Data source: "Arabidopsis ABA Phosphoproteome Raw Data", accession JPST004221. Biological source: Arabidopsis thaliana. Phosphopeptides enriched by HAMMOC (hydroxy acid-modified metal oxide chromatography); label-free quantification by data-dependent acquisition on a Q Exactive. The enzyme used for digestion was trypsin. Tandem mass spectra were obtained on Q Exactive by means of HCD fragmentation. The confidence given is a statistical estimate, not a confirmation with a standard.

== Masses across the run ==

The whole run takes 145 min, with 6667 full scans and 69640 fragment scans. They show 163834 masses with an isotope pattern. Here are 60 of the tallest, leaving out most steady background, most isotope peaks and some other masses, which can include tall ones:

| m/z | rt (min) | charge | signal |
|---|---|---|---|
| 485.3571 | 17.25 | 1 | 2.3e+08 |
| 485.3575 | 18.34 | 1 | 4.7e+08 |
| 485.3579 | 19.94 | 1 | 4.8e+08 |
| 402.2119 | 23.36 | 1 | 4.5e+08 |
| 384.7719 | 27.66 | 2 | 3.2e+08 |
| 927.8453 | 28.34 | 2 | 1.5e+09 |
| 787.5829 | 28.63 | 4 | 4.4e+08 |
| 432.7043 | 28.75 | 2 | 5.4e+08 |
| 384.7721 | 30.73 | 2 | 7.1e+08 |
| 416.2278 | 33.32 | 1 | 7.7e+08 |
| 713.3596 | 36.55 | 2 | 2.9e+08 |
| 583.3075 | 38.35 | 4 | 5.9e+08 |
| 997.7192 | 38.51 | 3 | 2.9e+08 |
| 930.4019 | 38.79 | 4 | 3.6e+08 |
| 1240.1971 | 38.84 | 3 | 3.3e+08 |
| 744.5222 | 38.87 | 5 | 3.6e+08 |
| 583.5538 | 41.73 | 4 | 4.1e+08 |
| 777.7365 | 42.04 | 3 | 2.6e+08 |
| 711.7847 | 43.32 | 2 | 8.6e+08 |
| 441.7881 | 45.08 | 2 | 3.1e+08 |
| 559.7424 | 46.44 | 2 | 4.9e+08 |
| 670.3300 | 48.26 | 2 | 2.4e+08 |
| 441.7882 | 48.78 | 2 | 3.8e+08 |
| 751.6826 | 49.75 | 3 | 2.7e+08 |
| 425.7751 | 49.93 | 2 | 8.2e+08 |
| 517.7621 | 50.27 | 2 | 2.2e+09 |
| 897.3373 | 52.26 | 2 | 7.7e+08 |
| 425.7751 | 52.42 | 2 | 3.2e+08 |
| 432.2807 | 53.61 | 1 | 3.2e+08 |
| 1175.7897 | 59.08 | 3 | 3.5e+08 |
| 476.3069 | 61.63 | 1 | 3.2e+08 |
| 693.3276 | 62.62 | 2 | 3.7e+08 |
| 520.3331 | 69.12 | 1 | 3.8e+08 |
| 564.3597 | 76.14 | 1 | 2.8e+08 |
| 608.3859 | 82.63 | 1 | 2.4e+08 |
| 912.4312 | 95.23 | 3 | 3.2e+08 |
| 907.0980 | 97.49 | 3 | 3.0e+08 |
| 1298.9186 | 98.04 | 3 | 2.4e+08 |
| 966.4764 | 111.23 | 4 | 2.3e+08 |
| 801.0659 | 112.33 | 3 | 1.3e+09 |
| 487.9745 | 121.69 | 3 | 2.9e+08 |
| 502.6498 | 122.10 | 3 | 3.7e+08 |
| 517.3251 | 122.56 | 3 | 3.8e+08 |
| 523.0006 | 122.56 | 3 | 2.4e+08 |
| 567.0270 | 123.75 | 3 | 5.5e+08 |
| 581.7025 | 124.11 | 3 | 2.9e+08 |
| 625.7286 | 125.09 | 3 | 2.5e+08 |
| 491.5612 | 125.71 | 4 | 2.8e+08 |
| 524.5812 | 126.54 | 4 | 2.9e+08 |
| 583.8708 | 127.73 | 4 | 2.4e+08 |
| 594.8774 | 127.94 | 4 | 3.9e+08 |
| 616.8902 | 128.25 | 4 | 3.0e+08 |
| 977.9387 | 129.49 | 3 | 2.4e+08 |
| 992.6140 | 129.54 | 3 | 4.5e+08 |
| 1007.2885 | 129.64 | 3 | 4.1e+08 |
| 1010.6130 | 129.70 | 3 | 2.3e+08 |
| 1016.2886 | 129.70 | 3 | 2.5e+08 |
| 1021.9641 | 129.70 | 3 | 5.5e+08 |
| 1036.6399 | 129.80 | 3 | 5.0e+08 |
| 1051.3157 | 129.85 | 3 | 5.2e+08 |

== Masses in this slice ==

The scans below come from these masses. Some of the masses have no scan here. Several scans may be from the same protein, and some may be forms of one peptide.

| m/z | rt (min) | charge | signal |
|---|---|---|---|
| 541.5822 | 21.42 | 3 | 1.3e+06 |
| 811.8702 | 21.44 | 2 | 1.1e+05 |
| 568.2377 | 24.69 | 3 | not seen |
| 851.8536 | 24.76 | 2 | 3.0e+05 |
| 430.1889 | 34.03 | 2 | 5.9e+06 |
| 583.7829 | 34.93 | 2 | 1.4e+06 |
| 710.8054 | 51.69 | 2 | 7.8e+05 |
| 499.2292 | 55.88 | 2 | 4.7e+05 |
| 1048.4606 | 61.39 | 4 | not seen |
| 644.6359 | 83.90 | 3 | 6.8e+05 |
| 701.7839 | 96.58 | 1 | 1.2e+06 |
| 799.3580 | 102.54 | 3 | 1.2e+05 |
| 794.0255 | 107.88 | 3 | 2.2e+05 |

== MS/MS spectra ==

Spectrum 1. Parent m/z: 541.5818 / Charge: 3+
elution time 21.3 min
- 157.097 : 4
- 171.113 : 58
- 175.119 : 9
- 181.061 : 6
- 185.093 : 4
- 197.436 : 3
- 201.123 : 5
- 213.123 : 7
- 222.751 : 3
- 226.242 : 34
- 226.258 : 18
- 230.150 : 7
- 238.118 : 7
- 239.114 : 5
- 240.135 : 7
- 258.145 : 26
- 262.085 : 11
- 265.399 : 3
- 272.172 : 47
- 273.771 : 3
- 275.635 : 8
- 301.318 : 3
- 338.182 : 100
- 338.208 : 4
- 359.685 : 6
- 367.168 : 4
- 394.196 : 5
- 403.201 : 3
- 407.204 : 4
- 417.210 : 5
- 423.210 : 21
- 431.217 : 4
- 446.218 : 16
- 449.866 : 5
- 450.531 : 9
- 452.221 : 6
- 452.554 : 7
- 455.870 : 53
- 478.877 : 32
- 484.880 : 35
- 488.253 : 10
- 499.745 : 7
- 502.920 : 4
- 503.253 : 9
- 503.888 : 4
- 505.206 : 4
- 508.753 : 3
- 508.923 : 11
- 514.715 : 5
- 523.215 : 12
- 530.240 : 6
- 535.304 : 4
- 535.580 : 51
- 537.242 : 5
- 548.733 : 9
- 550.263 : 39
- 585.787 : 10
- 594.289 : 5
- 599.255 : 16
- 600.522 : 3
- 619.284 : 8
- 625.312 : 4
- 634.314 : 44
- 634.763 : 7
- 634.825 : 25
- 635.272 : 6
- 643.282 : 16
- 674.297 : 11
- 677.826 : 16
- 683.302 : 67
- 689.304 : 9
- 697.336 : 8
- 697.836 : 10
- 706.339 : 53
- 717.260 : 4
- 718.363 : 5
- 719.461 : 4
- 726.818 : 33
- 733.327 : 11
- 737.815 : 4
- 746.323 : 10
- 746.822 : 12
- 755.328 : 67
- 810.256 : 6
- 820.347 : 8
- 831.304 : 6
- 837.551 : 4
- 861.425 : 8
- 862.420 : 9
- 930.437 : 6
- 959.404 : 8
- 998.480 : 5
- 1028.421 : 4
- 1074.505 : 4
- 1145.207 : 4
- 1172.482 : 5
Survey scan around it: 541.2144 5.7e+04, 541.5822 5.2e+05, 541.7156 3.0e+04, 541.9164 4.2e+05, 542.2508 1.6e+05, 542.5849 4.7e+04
Peak assignments: 175.119 is y1 +R, 338.182 is y2 +Y, 550.263 is y4 +PD, 275.635 is y4²⁺, 717.260 is y5 +S(ph), 831.304 is y6 +N, 959.404 is y7 +K, 548.733 is y8²⁺ +H, 599.255 is y9²⁺ +T, 683.302 is y11²⁺ +PA, 455.870 is y11³⁺, 726.818 is y12²⁺ +S, 484.880 is y12³⁺, 755.328 is y13²⁺ +G, 503.888 is y13³⁺, 171.113 is b2 +LG, 258.145 is b3 +S, 537.242 is b10²⁺, 643.282 is b12²⁺ +PD, 619.284 is y5-H3PO4, 733.327 is y6-H3PO4, 367.168 is y6-H3PO4²⁺, 861.425 is y7-H3PO4, 431.217 is y7-H3PO4²⁺, 998.480 is y8-H3PO4, 499.745 is y8-H3PO4²⁺, 585.787 is y10-H3PO4²⁺, 634.314 is y11-H3PO4²⁺, 674.297 is y11-H2O²⁺, 677.826 is y12-H3PO4²⁺, 706.339 is y13-H3PO4²⁺, 746.323 is y13-H2O²⁺, 746.822 is y13-NH3²⁺, 240.135 is b3-H2O, 488.253 is b10-H3PO4²⁺, 594.289 is b12-H3PO4²⁺, 230.150 is a3, 508.923 is precursor-H3PO4³⁺, 535.580 is precursor-H2O³⁺, 157.097 is SP-CO internal, 185.093 is SP internal, 239.114 is TH internal, 407.204 is PATH internal
Top hit: LGSPATHKNS(ph)PDYR, 99%
Protein: Serine/threonine-protein kinase PBL27 (PBL27, Q1PDV6)

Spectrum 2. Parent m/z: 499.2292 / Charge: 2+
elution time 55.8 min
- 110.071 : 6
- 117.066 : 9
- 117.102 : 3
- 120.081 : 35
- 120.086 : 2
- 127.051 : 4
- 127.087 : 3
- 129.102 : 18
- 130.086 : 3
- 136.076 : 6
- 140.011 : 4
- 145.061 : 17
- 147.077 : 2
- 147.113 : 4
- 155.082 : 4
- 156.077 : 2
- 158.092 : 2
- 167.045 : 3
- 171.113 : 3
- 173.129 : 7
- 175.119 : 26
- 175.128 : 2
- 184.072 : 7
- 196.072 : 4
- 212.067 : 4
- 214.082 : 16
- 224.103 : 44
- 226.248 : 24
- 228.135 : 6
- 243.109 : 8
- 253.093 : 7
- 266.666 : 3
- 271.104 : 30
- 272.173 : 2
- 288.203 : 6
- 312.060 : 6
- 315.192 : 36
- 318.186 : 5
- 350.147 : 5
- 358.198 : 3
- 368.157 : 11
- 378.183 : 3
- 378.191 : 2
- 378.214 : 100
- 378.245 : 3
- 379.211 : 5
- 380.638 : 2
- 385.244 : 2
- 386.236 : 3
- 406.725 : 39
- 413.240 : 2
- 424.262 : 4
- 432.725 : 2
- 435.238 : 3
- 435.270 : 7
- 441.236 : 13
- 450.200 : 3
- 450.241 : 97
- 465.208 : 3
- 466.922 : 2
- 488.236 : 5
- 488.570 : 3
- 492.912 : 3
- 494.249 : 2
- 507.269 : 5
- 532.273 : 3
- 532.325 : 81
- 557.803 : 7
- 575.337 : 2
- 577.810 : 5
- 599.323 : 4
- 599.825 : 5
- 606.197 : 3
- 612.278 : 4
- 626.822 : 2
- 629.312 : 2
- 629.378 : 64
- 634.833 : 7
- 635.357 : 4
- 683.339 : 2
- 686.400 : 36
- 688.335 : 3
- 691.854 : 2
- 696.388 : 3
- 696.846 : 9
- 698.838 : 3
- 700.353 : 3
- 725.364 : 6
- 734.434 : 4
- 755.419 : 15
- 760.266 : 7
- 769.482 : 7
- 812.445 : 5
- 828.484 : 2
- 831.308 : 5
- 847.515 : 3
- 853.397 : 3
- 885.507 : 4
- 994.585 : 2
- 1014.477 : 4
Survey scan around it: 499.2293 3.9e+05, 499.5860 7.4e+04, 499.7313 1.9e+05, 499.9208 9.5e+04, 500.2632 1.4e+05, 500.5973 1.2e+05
Peak assignments: 175.119 is y1 +R, 288.203 is y2 +I, 435.270 is y3 +F, 532.325 is y4 +P, 266.666 is y4²⁺, 629.378 is y5 +P, 315.192 is y5²⁺, 686.400 is y6 +G, 853.397 is y7 +S(ph), 145.061 is b2 +SG, 312.060 is b3 +S(ph), 158.092 is y1-NH3, 755.419 is y7-H3PO4, 378.214 is y7-H3PO4²⁺, 812.445 is y8-H3PO4, 406.725 is y8-H3PO4²⁺, 127.051 is b2-H2O, 214.082 is b3-H3PO4, 271.104 is b4-H3PO4, 368.157 is b5-H3PO4, 465.208 is b6-H3PO4, 612.278 is b7-H3PO4, 725.364 is b8-H3PO4, 117.066 is a2, 450.241 is precursor-H3PO4²⁺, 127.087 is GP-CO internal, 155.082 is GP internal, 120.081 is F immonium
Top hit: SGS(ph)GPPFIR, 99%
Protein: Serine/threonine-protein kinase PBL27 (PBL27, Q1PDV6)

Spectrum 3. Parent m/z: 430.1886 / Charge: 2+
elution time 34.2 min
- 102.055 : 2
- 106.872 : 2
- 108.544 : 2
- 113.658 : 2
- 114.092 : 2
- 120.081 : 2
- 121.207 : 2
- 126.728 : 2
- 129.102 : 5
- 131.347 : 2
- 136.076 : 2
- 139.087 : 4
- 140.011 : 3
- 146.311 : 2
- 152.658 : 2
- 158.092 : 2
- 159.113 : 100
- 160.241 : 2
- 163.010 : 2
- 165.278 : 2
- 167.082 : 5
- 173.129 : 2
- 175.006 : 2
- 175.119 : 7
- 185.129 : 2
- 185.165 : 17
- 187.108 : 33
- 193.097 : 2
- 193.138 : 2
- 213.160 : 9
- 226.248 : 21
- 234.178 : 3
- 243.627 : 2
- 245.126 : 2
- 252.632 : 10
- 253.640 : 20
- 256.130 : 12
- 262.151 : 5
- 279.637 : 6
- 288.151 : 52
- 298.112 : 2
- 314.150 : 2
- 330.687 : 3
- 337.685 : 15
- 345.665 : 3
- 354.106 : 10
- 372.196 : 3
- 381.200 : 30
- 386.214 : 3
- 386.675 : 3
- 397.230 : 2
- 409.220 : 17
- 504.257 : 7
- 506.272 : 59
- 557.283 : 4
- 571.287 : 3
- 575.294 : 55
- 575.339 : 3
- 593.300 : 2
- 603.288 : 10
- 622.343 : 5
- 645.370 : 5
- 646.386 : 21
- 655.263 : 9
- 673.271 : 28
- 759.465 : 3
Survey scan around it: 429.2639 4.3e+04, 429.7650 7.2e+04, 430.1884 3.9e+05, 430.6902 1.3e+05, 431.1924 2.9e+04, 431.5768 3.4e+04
Peak assignments: 175.119 is y1 +R, 262.151 is y2 +S, 409.220 is y3 +F, 506.272 is y4 +P, 253.640 is y4²⁺, 673.271 is y5 +S(ph), 386.675 is y6²⁺ +V, 187.108 is b2 +SV, 354.106 is b3 +S(ph), 158.092 is y1-NH3, 245.126 is y2-NH3, 575.294 is y5-H3PO4, 655.263 is y5-H2O, 288.151 is y5-H3PO4²⁺, 337.685 is y6-H3PO4²⁺, 256.130 is b3-H3PO4, 159.113 is a2, 381.200 is precursor-H3PO4²⁺, 120.081 is F immonium
Top hit: SVS(ph)PFSR, 99%
Protein: PH, RCC1 and FYVE domains-containing protein 1 (PRAF1, Q947D2)

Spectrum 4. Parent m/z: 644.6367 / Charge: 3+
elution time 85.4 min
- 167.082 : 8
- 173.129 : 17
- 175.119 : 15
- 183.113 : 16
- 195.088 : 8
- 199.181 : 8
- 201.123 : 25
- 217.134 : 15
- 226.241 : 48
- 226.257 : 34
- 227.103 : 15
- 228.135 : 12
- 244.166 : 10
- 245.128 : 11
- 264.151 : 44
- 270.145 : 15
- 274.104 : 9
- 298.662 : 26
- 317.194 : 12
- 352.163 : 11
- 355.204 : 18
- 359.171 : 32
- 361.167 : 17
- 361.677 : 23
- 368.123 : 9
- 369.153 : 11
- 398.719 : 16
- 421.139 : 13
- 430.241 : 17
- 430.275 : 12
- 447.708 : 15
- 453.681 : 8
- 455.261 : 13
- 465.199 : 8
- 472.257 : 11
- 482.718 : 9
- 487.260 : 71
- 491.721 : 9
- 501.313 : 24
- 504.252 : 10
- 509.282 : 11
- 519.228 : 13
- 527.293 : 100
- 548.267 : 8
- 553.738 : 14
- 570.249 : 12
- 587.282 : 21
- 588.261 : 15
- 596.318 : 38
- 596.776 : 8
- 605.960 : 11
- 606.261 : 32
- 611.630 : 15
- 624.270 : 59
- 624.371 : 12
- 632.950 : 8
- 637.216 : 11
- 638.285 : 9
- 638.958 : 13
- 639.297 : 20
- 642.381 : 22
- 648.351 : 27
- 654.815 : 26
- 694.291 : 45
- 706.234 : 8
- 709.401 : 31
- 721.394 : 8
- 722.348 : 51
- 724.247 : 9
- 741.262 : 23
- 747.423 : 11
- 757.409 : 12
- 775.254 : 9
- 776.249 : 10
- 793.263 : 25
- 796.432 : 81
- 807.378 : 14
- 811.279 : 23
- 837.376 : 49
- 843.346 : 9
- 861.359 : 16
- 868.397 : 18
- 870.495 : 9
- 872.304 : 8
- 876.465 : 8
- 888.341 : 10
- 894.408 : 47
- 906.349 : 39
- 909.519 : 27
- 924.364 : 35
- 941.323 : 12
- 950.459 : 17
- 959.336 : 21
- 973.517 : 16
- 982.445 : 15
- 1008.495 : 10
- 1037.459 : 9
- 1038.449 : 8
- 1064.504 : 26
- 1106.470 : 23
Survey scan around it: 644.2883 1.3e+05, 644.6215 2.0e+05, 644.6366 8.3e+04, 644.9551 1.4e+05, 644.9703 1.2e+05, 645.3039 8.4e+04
Peak assignments: 244.166 is y2 +PK, 722.348 is y6, 361.677 is y6²⁺, 837.376 is y7 +D, 950.459 is y8 +I, 1064.504 is y9 +N, 654.815 is y11²⁺ +PF, 195.088 is b2 +GH, 369.153 is b4 +SS, 624.270 is b7 +PGT, 361.167 is b8²⁺ +P, 868.397 is b9 +F, 982.445 is b10 +N, 491.721 is b10²⁺, 548.267 is b11²⁺ +I, 624.371 is y6-H3PO4, 606.261 is b7-H2O, 352.163 is b8-H2O²⁺, 482.718 is b10-H2O²⁺, 596.776 is b12-H2O²⁺, 638.958 is precursor-NH3³⁺, 359.171 is PFN internal, 472.257 is PFNI internal, 587.282 is PFNID internal, 639.297 is precursor-NH3³⁺ 13C
Top hit: GHSSPGTPFNIDPITS(ph)PK, 90%; or GHSSPGTPFNIDPIT(ph)SPK, 10%
Protein: PH, RCC1 and FYVE domains-containing protein 1 (PRAF1, Q947D2)

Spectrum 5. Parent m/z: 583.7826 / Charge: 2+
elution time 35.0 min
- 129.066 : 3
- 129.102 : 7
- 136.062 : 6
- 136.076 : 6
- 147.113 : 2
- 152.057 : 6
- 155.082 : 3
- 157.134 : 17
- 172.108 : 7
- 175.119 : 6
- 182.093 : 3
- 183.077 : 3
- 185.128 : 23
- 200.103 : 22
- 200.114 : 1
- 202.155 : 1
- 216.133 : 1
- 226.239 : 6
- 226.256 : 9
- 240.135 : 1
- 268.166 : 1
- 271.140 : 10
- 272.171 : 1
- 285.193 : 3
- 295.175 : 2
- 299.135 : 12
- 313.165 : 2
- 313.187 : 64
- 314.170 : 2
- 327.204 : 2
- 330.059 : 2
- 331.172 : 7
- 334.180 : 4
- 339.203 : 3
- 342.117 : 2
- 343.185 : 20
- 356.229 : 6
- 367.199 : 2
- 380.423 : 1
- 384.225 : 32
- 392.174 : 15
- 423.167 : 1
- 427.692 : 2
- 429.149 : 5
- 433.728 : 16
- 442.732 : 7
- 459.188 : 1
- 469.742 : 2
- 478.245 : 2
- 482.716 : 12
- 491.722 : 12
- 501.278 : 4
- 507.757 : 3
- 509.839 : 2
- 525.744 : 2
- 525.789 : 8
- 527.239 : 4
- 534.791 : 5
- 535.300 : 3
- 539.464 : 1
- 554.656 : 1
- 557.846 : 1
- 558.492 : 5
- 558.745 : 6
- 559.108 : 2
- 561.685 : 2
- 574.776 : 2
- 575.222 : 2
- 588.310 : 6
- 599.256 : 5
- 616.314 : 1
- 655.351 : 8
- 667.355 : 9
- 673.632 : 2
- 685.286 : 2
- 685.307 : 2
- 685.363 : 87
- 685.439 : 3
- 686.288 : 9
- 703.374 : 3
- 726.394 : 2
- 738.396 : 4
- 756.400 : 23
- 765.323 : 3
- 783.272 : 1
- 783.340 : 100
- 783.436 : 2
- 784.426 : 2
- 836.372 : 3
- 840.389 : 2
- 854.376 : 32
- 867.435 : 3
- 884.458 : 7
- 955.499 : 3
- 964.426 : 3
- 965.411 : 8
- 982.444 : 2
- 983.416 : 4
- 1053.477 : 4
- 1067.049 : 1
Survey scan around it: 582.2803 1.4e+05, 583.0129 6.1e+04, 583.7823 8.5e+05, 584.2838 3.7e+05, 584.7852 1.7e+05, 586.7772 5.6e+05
Peak assignments: 175.119 is y1 +R, 342.117 is y2 +S(ph), 429.149 is y3 +S, 599.256 is y5 +GI, 686.288 is y6 +S, 783.340 is y7 +P, 392.174 is y7²⁺, 854.376 is y8 +A, 427.692 is y8²⁺, 982.444 is y9 +Q, 491.722 is y9²⁺, 1053.477 is y10 +A, 527.239 is y10²⁺, 185.128 is b2 +LA, 313.187 is b3 +Q, 384.225 is b4 +A, 331.172 is y3-H3PO4, 501.278 is y5-H3PO4, 588.310 is y6-H3PO4, 685.363 is y7-H3PO4, 765.323 is y7-H2O, 343.185 is y7-H3PO4²⁺, 756.400 is y8-H3PO4, 836.372 is y8-H2O, 884.458 is y9-H3PO4, 964.426 is y9-H2O, 965.411 is y9-NH3, 442.732 is y9-H3PO4²⁺, 482.716 is y9-H2O²⁺, 955.499 is y10-H3PO4, 295.175 is b3-H2O, 367.199 is b4-NH3, 157.134 is a2, 285.193 is a3, 356.229 is a4, 534.791 is precursor-H3PO4²⁺, 574.776 is precursor-H2O²⁺, 172.108 is AQ-CO internal, 200.103 is AQ internal, 271.140 is AQA internal
Top hit: LAQAPSGISS(ph)R, 85%; or LAQAPSGIS(ph)SR, 10%
Protein: PH, RCC1 and FYVE domains-containing protein 1 (PRAF1, Q947D2)

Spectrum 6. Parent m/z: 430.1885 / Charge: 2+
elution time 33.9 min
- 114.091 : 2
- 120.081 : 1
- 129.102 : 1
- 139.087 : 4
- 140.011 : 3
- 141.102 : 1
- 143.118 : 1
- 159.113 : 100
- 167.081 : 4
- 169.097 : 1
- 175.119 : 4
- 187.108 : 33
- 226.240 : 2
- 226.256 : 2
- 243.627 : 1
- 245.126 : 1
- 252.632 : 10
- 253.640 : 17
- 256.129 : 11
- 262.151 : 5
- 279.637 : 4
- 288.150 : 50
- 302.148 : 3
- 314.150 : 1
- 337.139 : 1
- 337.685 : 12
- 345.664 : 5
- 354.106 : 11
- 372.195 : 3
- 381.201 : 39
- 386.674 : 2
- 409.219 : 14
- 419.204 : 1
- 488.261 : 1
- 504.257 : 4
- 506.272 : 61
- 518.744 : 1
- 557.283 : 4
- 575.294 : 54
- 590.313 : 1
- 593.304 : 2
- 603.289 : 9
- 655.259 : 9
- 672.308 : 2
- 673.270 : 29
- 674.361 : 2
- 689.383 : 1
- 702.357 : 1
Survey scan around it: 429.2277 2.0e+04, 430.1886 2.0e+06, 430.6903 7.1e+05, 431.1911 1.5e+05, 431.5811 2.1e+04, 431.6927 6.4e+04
Same precursor as scan 3 and at about the same time. The peaks in common include scan 3's b3, y1, y2, y3, y4, y4²⁺, y5 and y6²⁺.
Peak assignments: 175.119 is y1 +R, 262.151 is y2 +S, 409.219 is y3 +F, 506.272 is y4 +P, 253.640 is y4²⁺, 673.270 is y5 +S(ph), 337.139 is y5²⁺, 386.674 is y6²⁺ +V, 187.108 is b2 +SV, 354.106 is b3 +S(ph), 245.126 is y2-NH3, 488.261 is y4-H2O, 575.294 is y5-H3PO4, 655.259 is y5-H2O, 288.150 is y5-H3PO4²⁺, 674.361 is y6-H3PO4, 337.685 is y6-H3PO4²⁺, 169.097 is b2-H2O, 256.129 is b3-H3PO4, 159.113 is a2, 381.201 is precursor-H3PO4²⁺, 120.081 is F immonium
Top hit: SVS(ph)PFSR, 99%
Protein: PH, RCC1 and FYVE domains-containing protein 1 (PRAF1, Q947D2)

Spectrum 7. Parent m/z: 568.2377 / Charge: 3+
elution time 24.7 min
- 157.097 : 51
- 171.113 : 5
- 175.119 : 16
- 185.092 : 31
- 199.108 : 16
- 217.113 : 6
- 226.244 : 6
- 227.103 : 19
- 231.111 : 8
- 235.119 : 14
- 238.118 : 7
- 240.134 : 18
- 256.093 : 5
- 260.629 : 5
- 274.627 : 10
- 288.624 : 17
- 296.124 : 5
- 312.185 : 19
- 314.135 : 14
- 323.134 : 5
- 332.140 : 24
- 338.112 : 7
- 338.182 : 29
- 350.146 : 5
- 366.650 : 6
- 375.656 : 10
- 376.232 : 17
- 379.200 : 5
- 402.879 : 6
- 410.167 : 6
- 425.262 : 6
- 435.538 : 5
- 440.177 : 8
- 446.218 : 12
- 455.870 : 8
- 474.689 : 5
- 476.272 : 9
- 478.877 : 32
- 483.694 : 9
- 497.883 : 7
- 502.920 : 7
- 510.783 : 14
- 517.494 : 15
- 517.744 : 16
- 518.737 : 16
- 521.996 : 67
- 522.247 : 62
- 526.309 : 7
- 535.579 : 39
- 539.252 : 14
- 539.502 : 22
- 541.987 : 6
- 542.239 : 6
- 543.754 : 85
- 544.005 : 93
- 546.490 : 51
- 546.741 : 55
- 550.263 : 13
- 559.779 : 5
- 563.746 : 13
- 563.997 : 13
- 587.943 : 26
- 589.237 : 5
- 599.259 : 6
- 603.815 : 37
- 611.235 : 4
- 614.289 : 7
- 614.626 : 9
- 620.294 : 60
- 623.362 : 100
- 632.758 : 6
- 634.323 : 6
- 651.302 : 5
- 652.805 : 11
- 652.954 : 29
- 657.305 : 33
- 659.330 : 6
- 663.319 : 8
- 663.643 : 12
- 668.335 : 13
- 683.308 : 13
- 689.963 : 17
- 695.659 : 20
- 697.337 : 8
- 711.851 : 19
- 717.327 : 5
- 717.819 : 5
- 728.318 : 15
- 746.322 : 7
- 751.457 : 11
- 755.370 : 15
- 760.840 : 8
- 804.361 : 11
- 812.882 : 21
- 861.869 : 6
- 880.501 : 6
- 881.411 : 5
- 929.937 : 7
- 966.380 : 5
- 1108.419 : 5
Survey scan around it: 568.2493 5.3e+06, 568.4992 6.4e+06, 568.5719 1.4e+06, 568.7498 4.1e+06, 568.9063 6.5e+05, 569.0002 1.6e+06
Against scan 1, the neutral mass is about 79.97 Da heavier. Recurring here: scan 1's b2, y1, y2, y4, y9²⁺, y11²⁺ and y11³⁺. Moved by the same mass: scan 1's b3 to 338.112.
Peak assignments: 175.119 is y1 +R, 338.182 is y2 +Y, 550.263 is y4 +PD, 599.259 is y9²⁺, 683.308 is y11²⁺ +PA, 455.870 is y11³⁺, 171.113 is b2 +LG, 338.112 is b3 +S(ph), 717.819 is y12-H3PO4²⁺, 746.322 is y13-H3PO4²⁺, 240.134 is b3-H3PO4, 589.237 is b6-H2O, 535.579 is precursor-H3PO4³⁺
Top hit: LGS(ph)PATHKNS(ph)PDYR, 55%; or LGS(ph)PAT(ph)HKNSPDYR, 30%
Protein: Serine/threonine-protein kinase PBL27 (PBL27, Q1PDV6)

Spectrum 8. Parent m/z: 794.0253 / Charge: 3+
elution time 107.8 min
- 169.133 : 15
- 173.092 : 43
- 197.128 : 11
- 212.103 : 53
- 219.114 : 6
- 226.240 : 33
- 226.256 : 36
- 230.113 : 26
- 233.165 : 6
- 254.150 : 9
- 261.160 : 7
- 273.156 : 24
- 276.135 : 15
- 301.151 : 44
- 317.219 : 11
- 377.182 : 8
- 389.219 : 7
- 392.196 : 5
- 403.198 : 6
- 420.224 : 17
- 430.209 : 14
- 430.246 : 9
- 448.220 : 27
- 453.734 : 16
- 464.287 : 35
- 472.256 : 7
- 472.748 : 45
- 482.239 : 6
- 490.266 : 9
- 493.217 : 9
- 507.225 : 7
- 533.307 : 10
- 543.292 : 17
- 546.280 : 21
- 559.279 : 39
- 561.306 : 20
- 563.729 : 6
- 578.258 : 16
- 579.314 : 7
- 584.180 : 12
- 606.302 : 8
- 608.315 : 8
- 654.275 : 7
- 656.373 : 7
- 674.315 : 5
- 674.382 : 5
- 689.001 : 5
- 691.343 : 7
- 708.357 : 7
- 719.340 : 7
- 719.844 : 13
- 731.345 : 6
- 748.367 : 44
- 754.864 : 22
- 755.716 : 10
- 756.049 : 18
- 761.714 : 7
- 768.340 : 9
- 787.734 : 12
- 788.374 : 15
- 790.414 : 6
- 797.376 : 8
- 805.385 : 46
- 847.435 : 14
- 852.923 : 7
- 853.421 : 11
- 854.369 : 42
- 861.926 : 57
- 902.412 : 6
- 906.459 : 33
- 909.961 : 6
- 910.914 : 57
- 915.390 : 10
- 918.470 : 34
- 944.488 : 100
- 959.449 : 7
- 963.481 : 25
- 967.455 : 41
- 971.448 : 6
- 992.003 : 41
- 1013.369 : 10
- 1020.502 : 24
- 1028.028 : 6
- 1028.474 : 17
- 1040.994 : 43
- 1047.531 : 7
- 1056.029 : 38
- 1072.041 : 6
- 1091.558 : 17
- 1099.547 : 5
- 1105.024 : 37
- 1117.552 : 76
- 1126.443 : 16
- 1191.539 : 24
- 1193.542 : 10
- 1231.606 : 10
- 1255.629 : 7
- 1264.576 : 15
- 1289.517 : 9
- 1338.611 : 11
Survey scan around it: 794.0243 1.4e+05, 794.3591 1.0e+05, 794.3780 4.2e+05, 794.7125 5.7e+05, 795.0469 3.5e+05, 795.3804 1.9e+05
Peak assignments: 392.196 is y3 +NMK, 507.225 is y4 +D, 578.258 is y5 +A, 691.343 is y6 +I, 748.367 is y7 +G, 847.435 is y8 +V, 944.488 is y9 +P, 472.748 is y9²⁺, 1091.558 is y10 +F, 546.280 is y10²⁺, 584.180 is b5, 1013.369 is b10, 1126.443 is b11 +L, 1289.517 is b12 +Y, 674.315 is y6-NH3, 731.345 is y7-NH3, 915.390 is b10-H3PO4, 1028.474 is b11-H3PO4, 1191.539 is b12-H3PO4, 1338.611 is b13-H3PO4, 254.150 is PVG internal
Top hit: S(ph)ATPM(ox)PSTSGLYFPVGIADNMK, 70%; or SAT(ph)PM(ox)PSTSGLYFPVGIADNMK, 25%
Protein: PH, RCC1 and FYVE domains-containing protein 1 (PRAF1, Q947D2)

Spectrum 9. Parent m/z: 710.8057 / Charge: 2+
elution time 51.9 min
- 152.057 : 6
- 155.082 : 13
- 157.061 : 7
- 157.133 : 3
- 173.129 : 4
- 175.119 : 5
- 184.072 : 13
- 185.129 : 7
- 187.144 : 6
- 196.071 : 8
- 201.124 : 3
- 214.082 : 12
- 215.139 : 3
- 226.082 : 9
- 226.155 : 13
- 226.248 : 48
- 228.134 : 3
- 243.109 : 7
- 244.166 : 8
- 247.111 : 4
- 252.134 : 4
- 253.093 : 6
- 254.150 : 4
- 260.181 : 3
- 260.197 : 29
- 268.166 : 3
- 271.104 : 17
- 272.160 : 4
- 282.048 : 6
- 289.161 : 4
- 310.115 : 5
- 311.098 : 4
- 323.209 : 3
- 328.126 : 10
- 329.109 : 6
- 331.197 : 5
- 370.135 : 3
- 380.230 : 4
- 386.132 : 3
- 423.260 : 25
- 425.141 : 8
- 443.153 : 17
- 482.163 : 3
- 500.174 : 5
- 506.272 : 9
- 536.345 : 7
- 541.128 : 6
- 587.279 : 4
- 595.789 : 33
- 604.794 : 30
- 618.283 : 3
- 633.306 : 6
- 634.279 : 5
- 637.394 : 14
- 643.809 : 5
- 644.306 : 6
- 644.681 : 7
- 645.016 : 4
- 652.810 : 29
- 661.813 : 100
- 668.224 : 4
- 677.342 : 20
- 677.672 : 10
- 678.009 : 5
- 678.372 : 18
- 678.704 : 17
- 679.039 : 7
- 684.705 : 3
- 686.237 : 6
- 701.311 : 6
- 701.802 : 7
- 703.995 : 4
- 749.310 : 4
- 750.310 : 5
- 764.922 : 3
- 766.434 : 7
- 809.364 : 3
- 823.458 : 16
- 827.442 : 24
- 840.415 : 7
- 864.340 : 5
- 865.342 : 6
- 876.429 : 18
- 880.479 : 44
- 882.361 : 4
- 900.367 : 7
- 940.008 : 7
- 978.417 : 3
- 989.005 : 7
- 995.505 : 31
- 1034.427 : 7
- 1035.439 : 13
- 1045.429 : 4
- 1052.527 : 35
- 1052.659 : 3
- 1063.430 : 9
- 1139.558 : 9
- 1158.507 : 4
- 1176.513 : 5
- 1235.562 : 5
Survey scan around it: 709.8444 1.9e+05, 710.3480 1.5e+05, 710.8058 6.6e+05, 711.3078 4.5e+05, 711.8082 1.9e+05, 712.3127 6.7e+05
Peak assignments: 260.197 is y2 +LK, 423.260 is y3 +Y, 536.345 is y4 +L, 637.394 is y5 +T, 766.434 is y6 +E, 823.458 is y7 +G, 880.479 is y8 +G, 995.505 is y9 +D, 1052.527 is y10 +G, 1139.558 is y11 +S, 282.048 is b3 +GGS(ph), 541.128 is b6 +SGD, 604.794 is y12-H3PO4²⁺, 633.306 is y13-H3PO4²⁺, 184.072 is b3-H3PO4, 271.104 is b4-H3PO4, 328.126 is b5-H3PO4, 443.153 is b6-H3PO4, 500.174 is b7-H3PO4, 686.237 is b9-H3PO4, 900.367 is b11-H3PO4, 1063.430 is b12-H3PO4, 1176.513 is b13-H3PO4, 661.813 is precursor-H3PO4²⁺, 701.802 is precursor-H2O²⁺, 187.144 is TL-CO internal, 215.139 is TL internal
Top hit: GGS(ph)SGDGGETLYLK, 98%
Protein: GRF1-interacting factor 1 (GIF1, Q8L8A5)

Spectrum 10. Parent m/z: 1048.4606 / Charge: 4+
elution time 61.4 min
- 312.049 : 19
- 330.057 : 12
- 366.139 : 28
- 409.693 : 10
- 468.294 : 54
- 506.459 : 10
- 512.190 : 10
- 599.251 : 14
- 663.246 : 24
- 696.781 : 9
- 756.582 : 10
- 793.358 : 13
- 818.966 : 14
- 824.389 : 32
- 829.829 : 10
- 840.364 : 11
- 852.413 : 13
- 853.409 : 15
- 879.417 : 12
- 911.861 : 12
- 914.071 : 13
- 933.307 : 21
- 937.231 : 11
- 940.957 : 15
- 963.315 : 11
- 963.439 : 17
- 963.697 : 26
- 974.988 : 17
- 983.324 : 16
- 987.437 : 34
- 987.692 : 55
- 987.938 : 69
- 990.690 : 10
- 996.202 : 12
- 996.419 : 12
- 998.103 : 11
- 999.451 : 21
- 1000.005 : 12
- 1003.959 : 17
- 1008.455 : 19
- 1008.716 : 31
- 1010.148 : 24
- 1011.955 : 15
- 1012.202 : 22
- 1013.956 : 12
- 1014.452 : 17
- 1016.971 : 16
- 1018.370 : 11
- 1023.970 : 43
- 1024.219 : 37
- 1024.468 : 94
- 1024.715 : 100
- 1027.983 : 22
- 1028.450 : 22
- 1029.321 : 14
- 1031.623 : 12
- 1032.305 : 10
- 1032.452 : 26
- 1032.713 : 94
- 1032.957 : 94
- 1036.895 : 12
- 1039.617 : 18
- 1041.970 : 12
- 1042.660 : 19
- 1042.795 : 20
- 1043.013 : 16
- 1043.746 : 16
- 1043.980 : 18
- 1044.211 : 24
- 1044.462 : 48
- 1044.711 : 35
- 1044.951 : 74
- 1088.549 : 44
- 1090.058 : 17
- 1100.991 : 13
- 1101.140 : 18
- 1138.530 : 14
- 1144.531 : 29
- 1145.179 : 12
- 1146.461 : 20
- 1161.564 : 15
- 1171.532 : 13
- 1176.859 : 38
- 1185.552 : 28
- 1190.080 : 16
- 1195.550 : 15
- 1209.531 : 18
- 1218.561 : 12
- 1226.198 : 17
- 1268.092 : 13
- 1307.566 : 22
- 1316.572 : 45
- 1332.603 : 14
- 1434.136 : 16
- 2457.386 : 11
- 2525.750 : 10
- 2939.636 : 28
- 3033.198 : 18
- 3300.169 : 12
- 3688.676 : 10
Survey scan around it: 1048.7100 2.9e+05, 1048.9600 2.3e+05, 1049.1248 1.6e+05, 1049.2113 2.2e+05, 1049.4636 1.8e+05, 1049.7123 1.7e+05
Peak assignments: no ion series assigned
Top hit: not identified

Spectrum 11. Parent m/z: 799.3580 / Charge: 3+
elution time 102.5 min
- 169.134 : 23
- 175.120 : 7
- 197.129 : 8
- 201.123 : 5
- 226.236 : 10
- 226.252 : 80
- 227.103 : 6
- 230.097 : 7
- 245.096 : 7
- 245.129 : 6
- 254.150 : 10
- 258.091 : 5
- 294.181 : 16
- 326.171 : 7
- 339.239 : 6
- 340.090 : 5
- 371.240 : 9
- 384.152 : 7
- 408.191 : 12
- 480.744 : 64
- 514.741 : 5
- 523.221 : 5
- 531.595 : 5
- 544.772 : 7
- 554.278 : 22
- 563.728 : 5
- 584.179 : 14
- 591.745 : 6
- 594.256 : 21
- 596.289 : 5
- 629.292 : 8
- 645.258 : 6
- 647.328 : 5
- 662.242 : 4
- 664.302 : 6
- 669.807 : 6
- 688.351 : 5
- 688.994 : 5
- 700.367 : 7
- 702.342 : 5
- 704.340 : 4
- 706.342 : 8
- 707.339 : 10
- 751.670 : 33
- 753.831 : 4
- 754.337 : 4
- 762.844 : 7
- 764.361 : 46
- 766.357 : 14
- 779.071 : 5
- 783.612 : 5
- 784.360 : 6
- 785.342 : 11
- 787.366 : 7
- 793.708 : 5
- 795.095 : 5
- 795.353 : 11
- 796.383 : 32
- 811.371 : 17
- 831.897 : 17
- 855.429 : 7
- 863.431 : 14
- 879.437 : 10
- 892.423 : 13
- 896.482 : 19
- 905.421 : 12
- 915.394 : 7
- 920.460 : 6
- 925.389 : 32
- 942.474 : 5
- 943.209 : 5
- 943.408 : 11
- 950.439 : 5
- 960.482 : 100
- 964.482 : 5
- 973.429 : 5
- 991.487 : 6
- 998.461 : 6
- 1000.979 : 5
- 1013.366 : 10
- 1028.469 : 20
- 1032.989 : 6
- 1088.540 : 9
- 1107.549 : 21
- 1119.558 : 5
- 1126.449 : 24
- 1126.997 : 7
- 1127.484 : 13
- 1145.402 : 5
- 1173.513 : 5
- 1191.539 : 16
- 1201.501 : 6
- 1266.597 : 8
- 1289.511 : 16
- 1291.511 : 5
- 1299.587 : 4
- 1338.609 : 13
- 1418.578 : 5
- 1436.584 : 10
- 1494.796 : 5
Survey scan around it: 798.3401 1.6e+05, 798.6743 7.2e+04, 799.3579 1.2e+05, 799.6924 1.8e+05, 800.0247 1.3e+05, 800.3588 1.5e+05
Peak assignments: 408.191 is y3 +NM(ox)K, 523.221 is y4 +D, 594.256 is y5 +A, 707.339 is y6 +I, 764.361 is y7 +G, 863.431 is y8 +V, 960.482 is y9 +P, 480.744 is y9²⁺, 1107.549 is y10 +F, 554.278 is y10²⁺, 340.090 is b3 +S(ph)AT, 584.179 is b5 +PM(ox), 1013.366 is b10, 1126.449 is b11 +L, 1289.511 is b12 +Y, 1436.584 is b13 +F, 700.367 is y7-CH4SO, 896.482 is y9-CH4SO, 942.474 is y9-H2O, 915.394 is b10-H3PO4, 1028.469 is b11-H3PO4, 1191.539 is b12-H3PO4, 1338.609 is b13-H3PO4, 1418.578 is b13-H2O, 254.150 is PVG internal
Top hit: S(ph)ATPM(ox)PSTSGLYFPVGIADNM(ox)K, 60%; or SAT(ph)PM(ox)PSTSGLYFPVGIADNM(ox)K, 35%
Protein: PH, RCC1 and FYVE domains-containing protein 1 (PRAF1, Q947D2)

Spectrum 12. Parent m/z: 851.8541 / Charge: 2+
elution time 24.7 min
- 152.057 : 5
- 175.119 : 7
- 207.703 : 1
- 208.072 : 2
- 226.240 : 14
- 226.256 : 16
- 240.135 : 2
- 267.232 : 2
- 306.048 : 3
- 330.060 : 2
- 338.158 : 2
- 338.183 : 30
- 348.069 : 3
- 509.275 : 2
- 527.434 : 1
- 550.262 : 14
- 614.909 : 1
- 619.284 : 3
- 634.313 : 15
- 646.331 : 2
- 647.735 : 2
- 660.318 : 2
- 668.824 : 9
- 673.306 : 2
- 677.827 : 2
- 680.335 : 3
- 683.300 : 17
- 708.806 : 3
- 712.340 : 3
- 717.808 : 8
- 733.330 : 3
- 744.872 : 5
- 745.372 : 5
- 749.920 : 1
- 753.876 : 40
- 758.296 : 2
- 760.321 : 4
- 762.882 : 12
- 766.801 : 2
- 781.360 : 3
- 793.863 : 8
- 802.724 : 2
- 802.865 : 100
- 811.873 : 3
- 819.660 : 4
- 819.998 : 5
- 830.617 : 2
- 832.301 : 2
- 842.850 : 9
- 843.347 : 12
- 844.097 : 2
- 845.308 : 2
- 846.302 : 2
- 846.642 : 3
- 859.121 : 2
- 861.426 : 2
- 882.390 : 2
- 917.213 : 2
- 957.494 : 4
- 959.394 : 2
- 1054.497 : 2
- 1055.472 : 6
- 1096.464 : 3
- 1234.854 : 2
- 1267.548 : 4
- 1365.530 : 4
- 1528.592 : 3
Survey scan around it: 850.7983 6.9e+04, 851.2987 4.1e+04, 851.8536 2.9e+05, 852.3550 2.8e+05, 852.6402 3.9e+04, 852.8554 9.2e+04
Against scan 1, the neutral mass is about 79.97 Da heavier. Shared peaks include that scan's y1, y2, y4, y7 and y11²⁺. Shifted by that mass, divided by the ion's charge: that scan's y12²⁺ to 766.801.
Peak assignments: 175.119 is y1 +R, 338.183 is y2 +Y, 550.262 is y4 +PD, 959.394 is y7 +KNS(ph), 1096.464 is y8 +H, 683.300 is y11²⁺ +PAT, 766.801 is y12²⁺ +S(ph), 1365.530 is b12, 1528.592 is b13 +Y, 619.284 is y5-H3PO4, 733.330 is y6-H3PO4, 861.426 is y7-H3PO4, 634.313 is y11-H3PO4²⁺, 717.808 is y12-H3PO4²⁺, 758.296 is y12-NH3²⁺, 240.135 is b3-H3PO4, 509.275 is b6-H3PO4, 646.331 is b7-H3PO4, 1055.472 is b10-H3PO4, 1267.548 is b12-H3PO4, 802.865 is precursor-H3PO4²⁺, 842.850 is precursor-H2O²⁺, 843.347 is precursor-NH3²⁺
Top hit: LGS(ph)PATHKNS(ph)PDYR, 99%
Protein: Serine/threonine-protein kinase PBL27 (PBL27, Q1PDV6)

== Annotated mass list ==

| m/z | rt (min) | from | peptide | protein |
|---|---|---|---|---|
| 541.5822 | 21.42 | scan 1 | LGSPATHKNS(ph)PDYR | PBL27 |
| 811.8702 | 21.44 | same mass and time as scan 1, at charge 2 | LGSPATHKNS(ph)PDYR | PBL27 |
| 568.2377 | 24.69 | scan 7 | LGS(ph)PATHKNS(ph)PDYR (site uncertain) | PBL27 |
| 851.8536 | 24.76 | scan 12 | LGS(ph)PATHKNS(ph)PDYR | PBL27 |
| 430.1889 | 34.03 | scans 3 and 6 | SVS(ph)PFSR | PRAF1 |
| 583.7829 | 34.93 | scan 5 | LAQAPSGISS(ph)R (site uncertain) | PRAF1 |
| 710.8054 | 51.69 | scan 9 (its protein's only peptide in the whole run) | GGS(ph)SGDGGETLYLK | GIF1 (rests on one peptide) |
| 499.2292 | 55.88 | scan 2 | SGS(ph)GPPFIR | PBL27 |
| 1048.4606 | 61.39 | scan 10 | unknown | - |
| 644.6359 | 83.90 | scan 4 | GHSSPGTPFNIDPITS(ph)PK (site uncertain) | PRAF1 |
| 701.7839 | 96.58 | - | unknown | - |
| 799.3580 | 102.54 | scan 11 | S(ph)ATPM(ox)PSTSGLYFPVGIADNM(ox)K (site uncertain) | PRAF1 |
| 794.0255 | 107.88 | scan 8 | S(ph)ATPM(ox)PSTSGLYFPVGIADNMK (site uncertain) | PRAF1 |

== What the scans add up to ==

- Scans 1, 2, 7 and 12: 2 peptides of Serine/threonine-protein kinase PBL27 (PBL27, Q1PDV6). These scans cover residues 377-385 and 409-422 of its 513 residues.
- Scans 3, 4, 5, 6, 8 and 11: 4 peptides of PH, RCC1 and FYVE domains-containing protein 1 (PRAF1, Q947D2). These scans cover residues 164-181, 787-804 and 811-832 of its 1103 residues.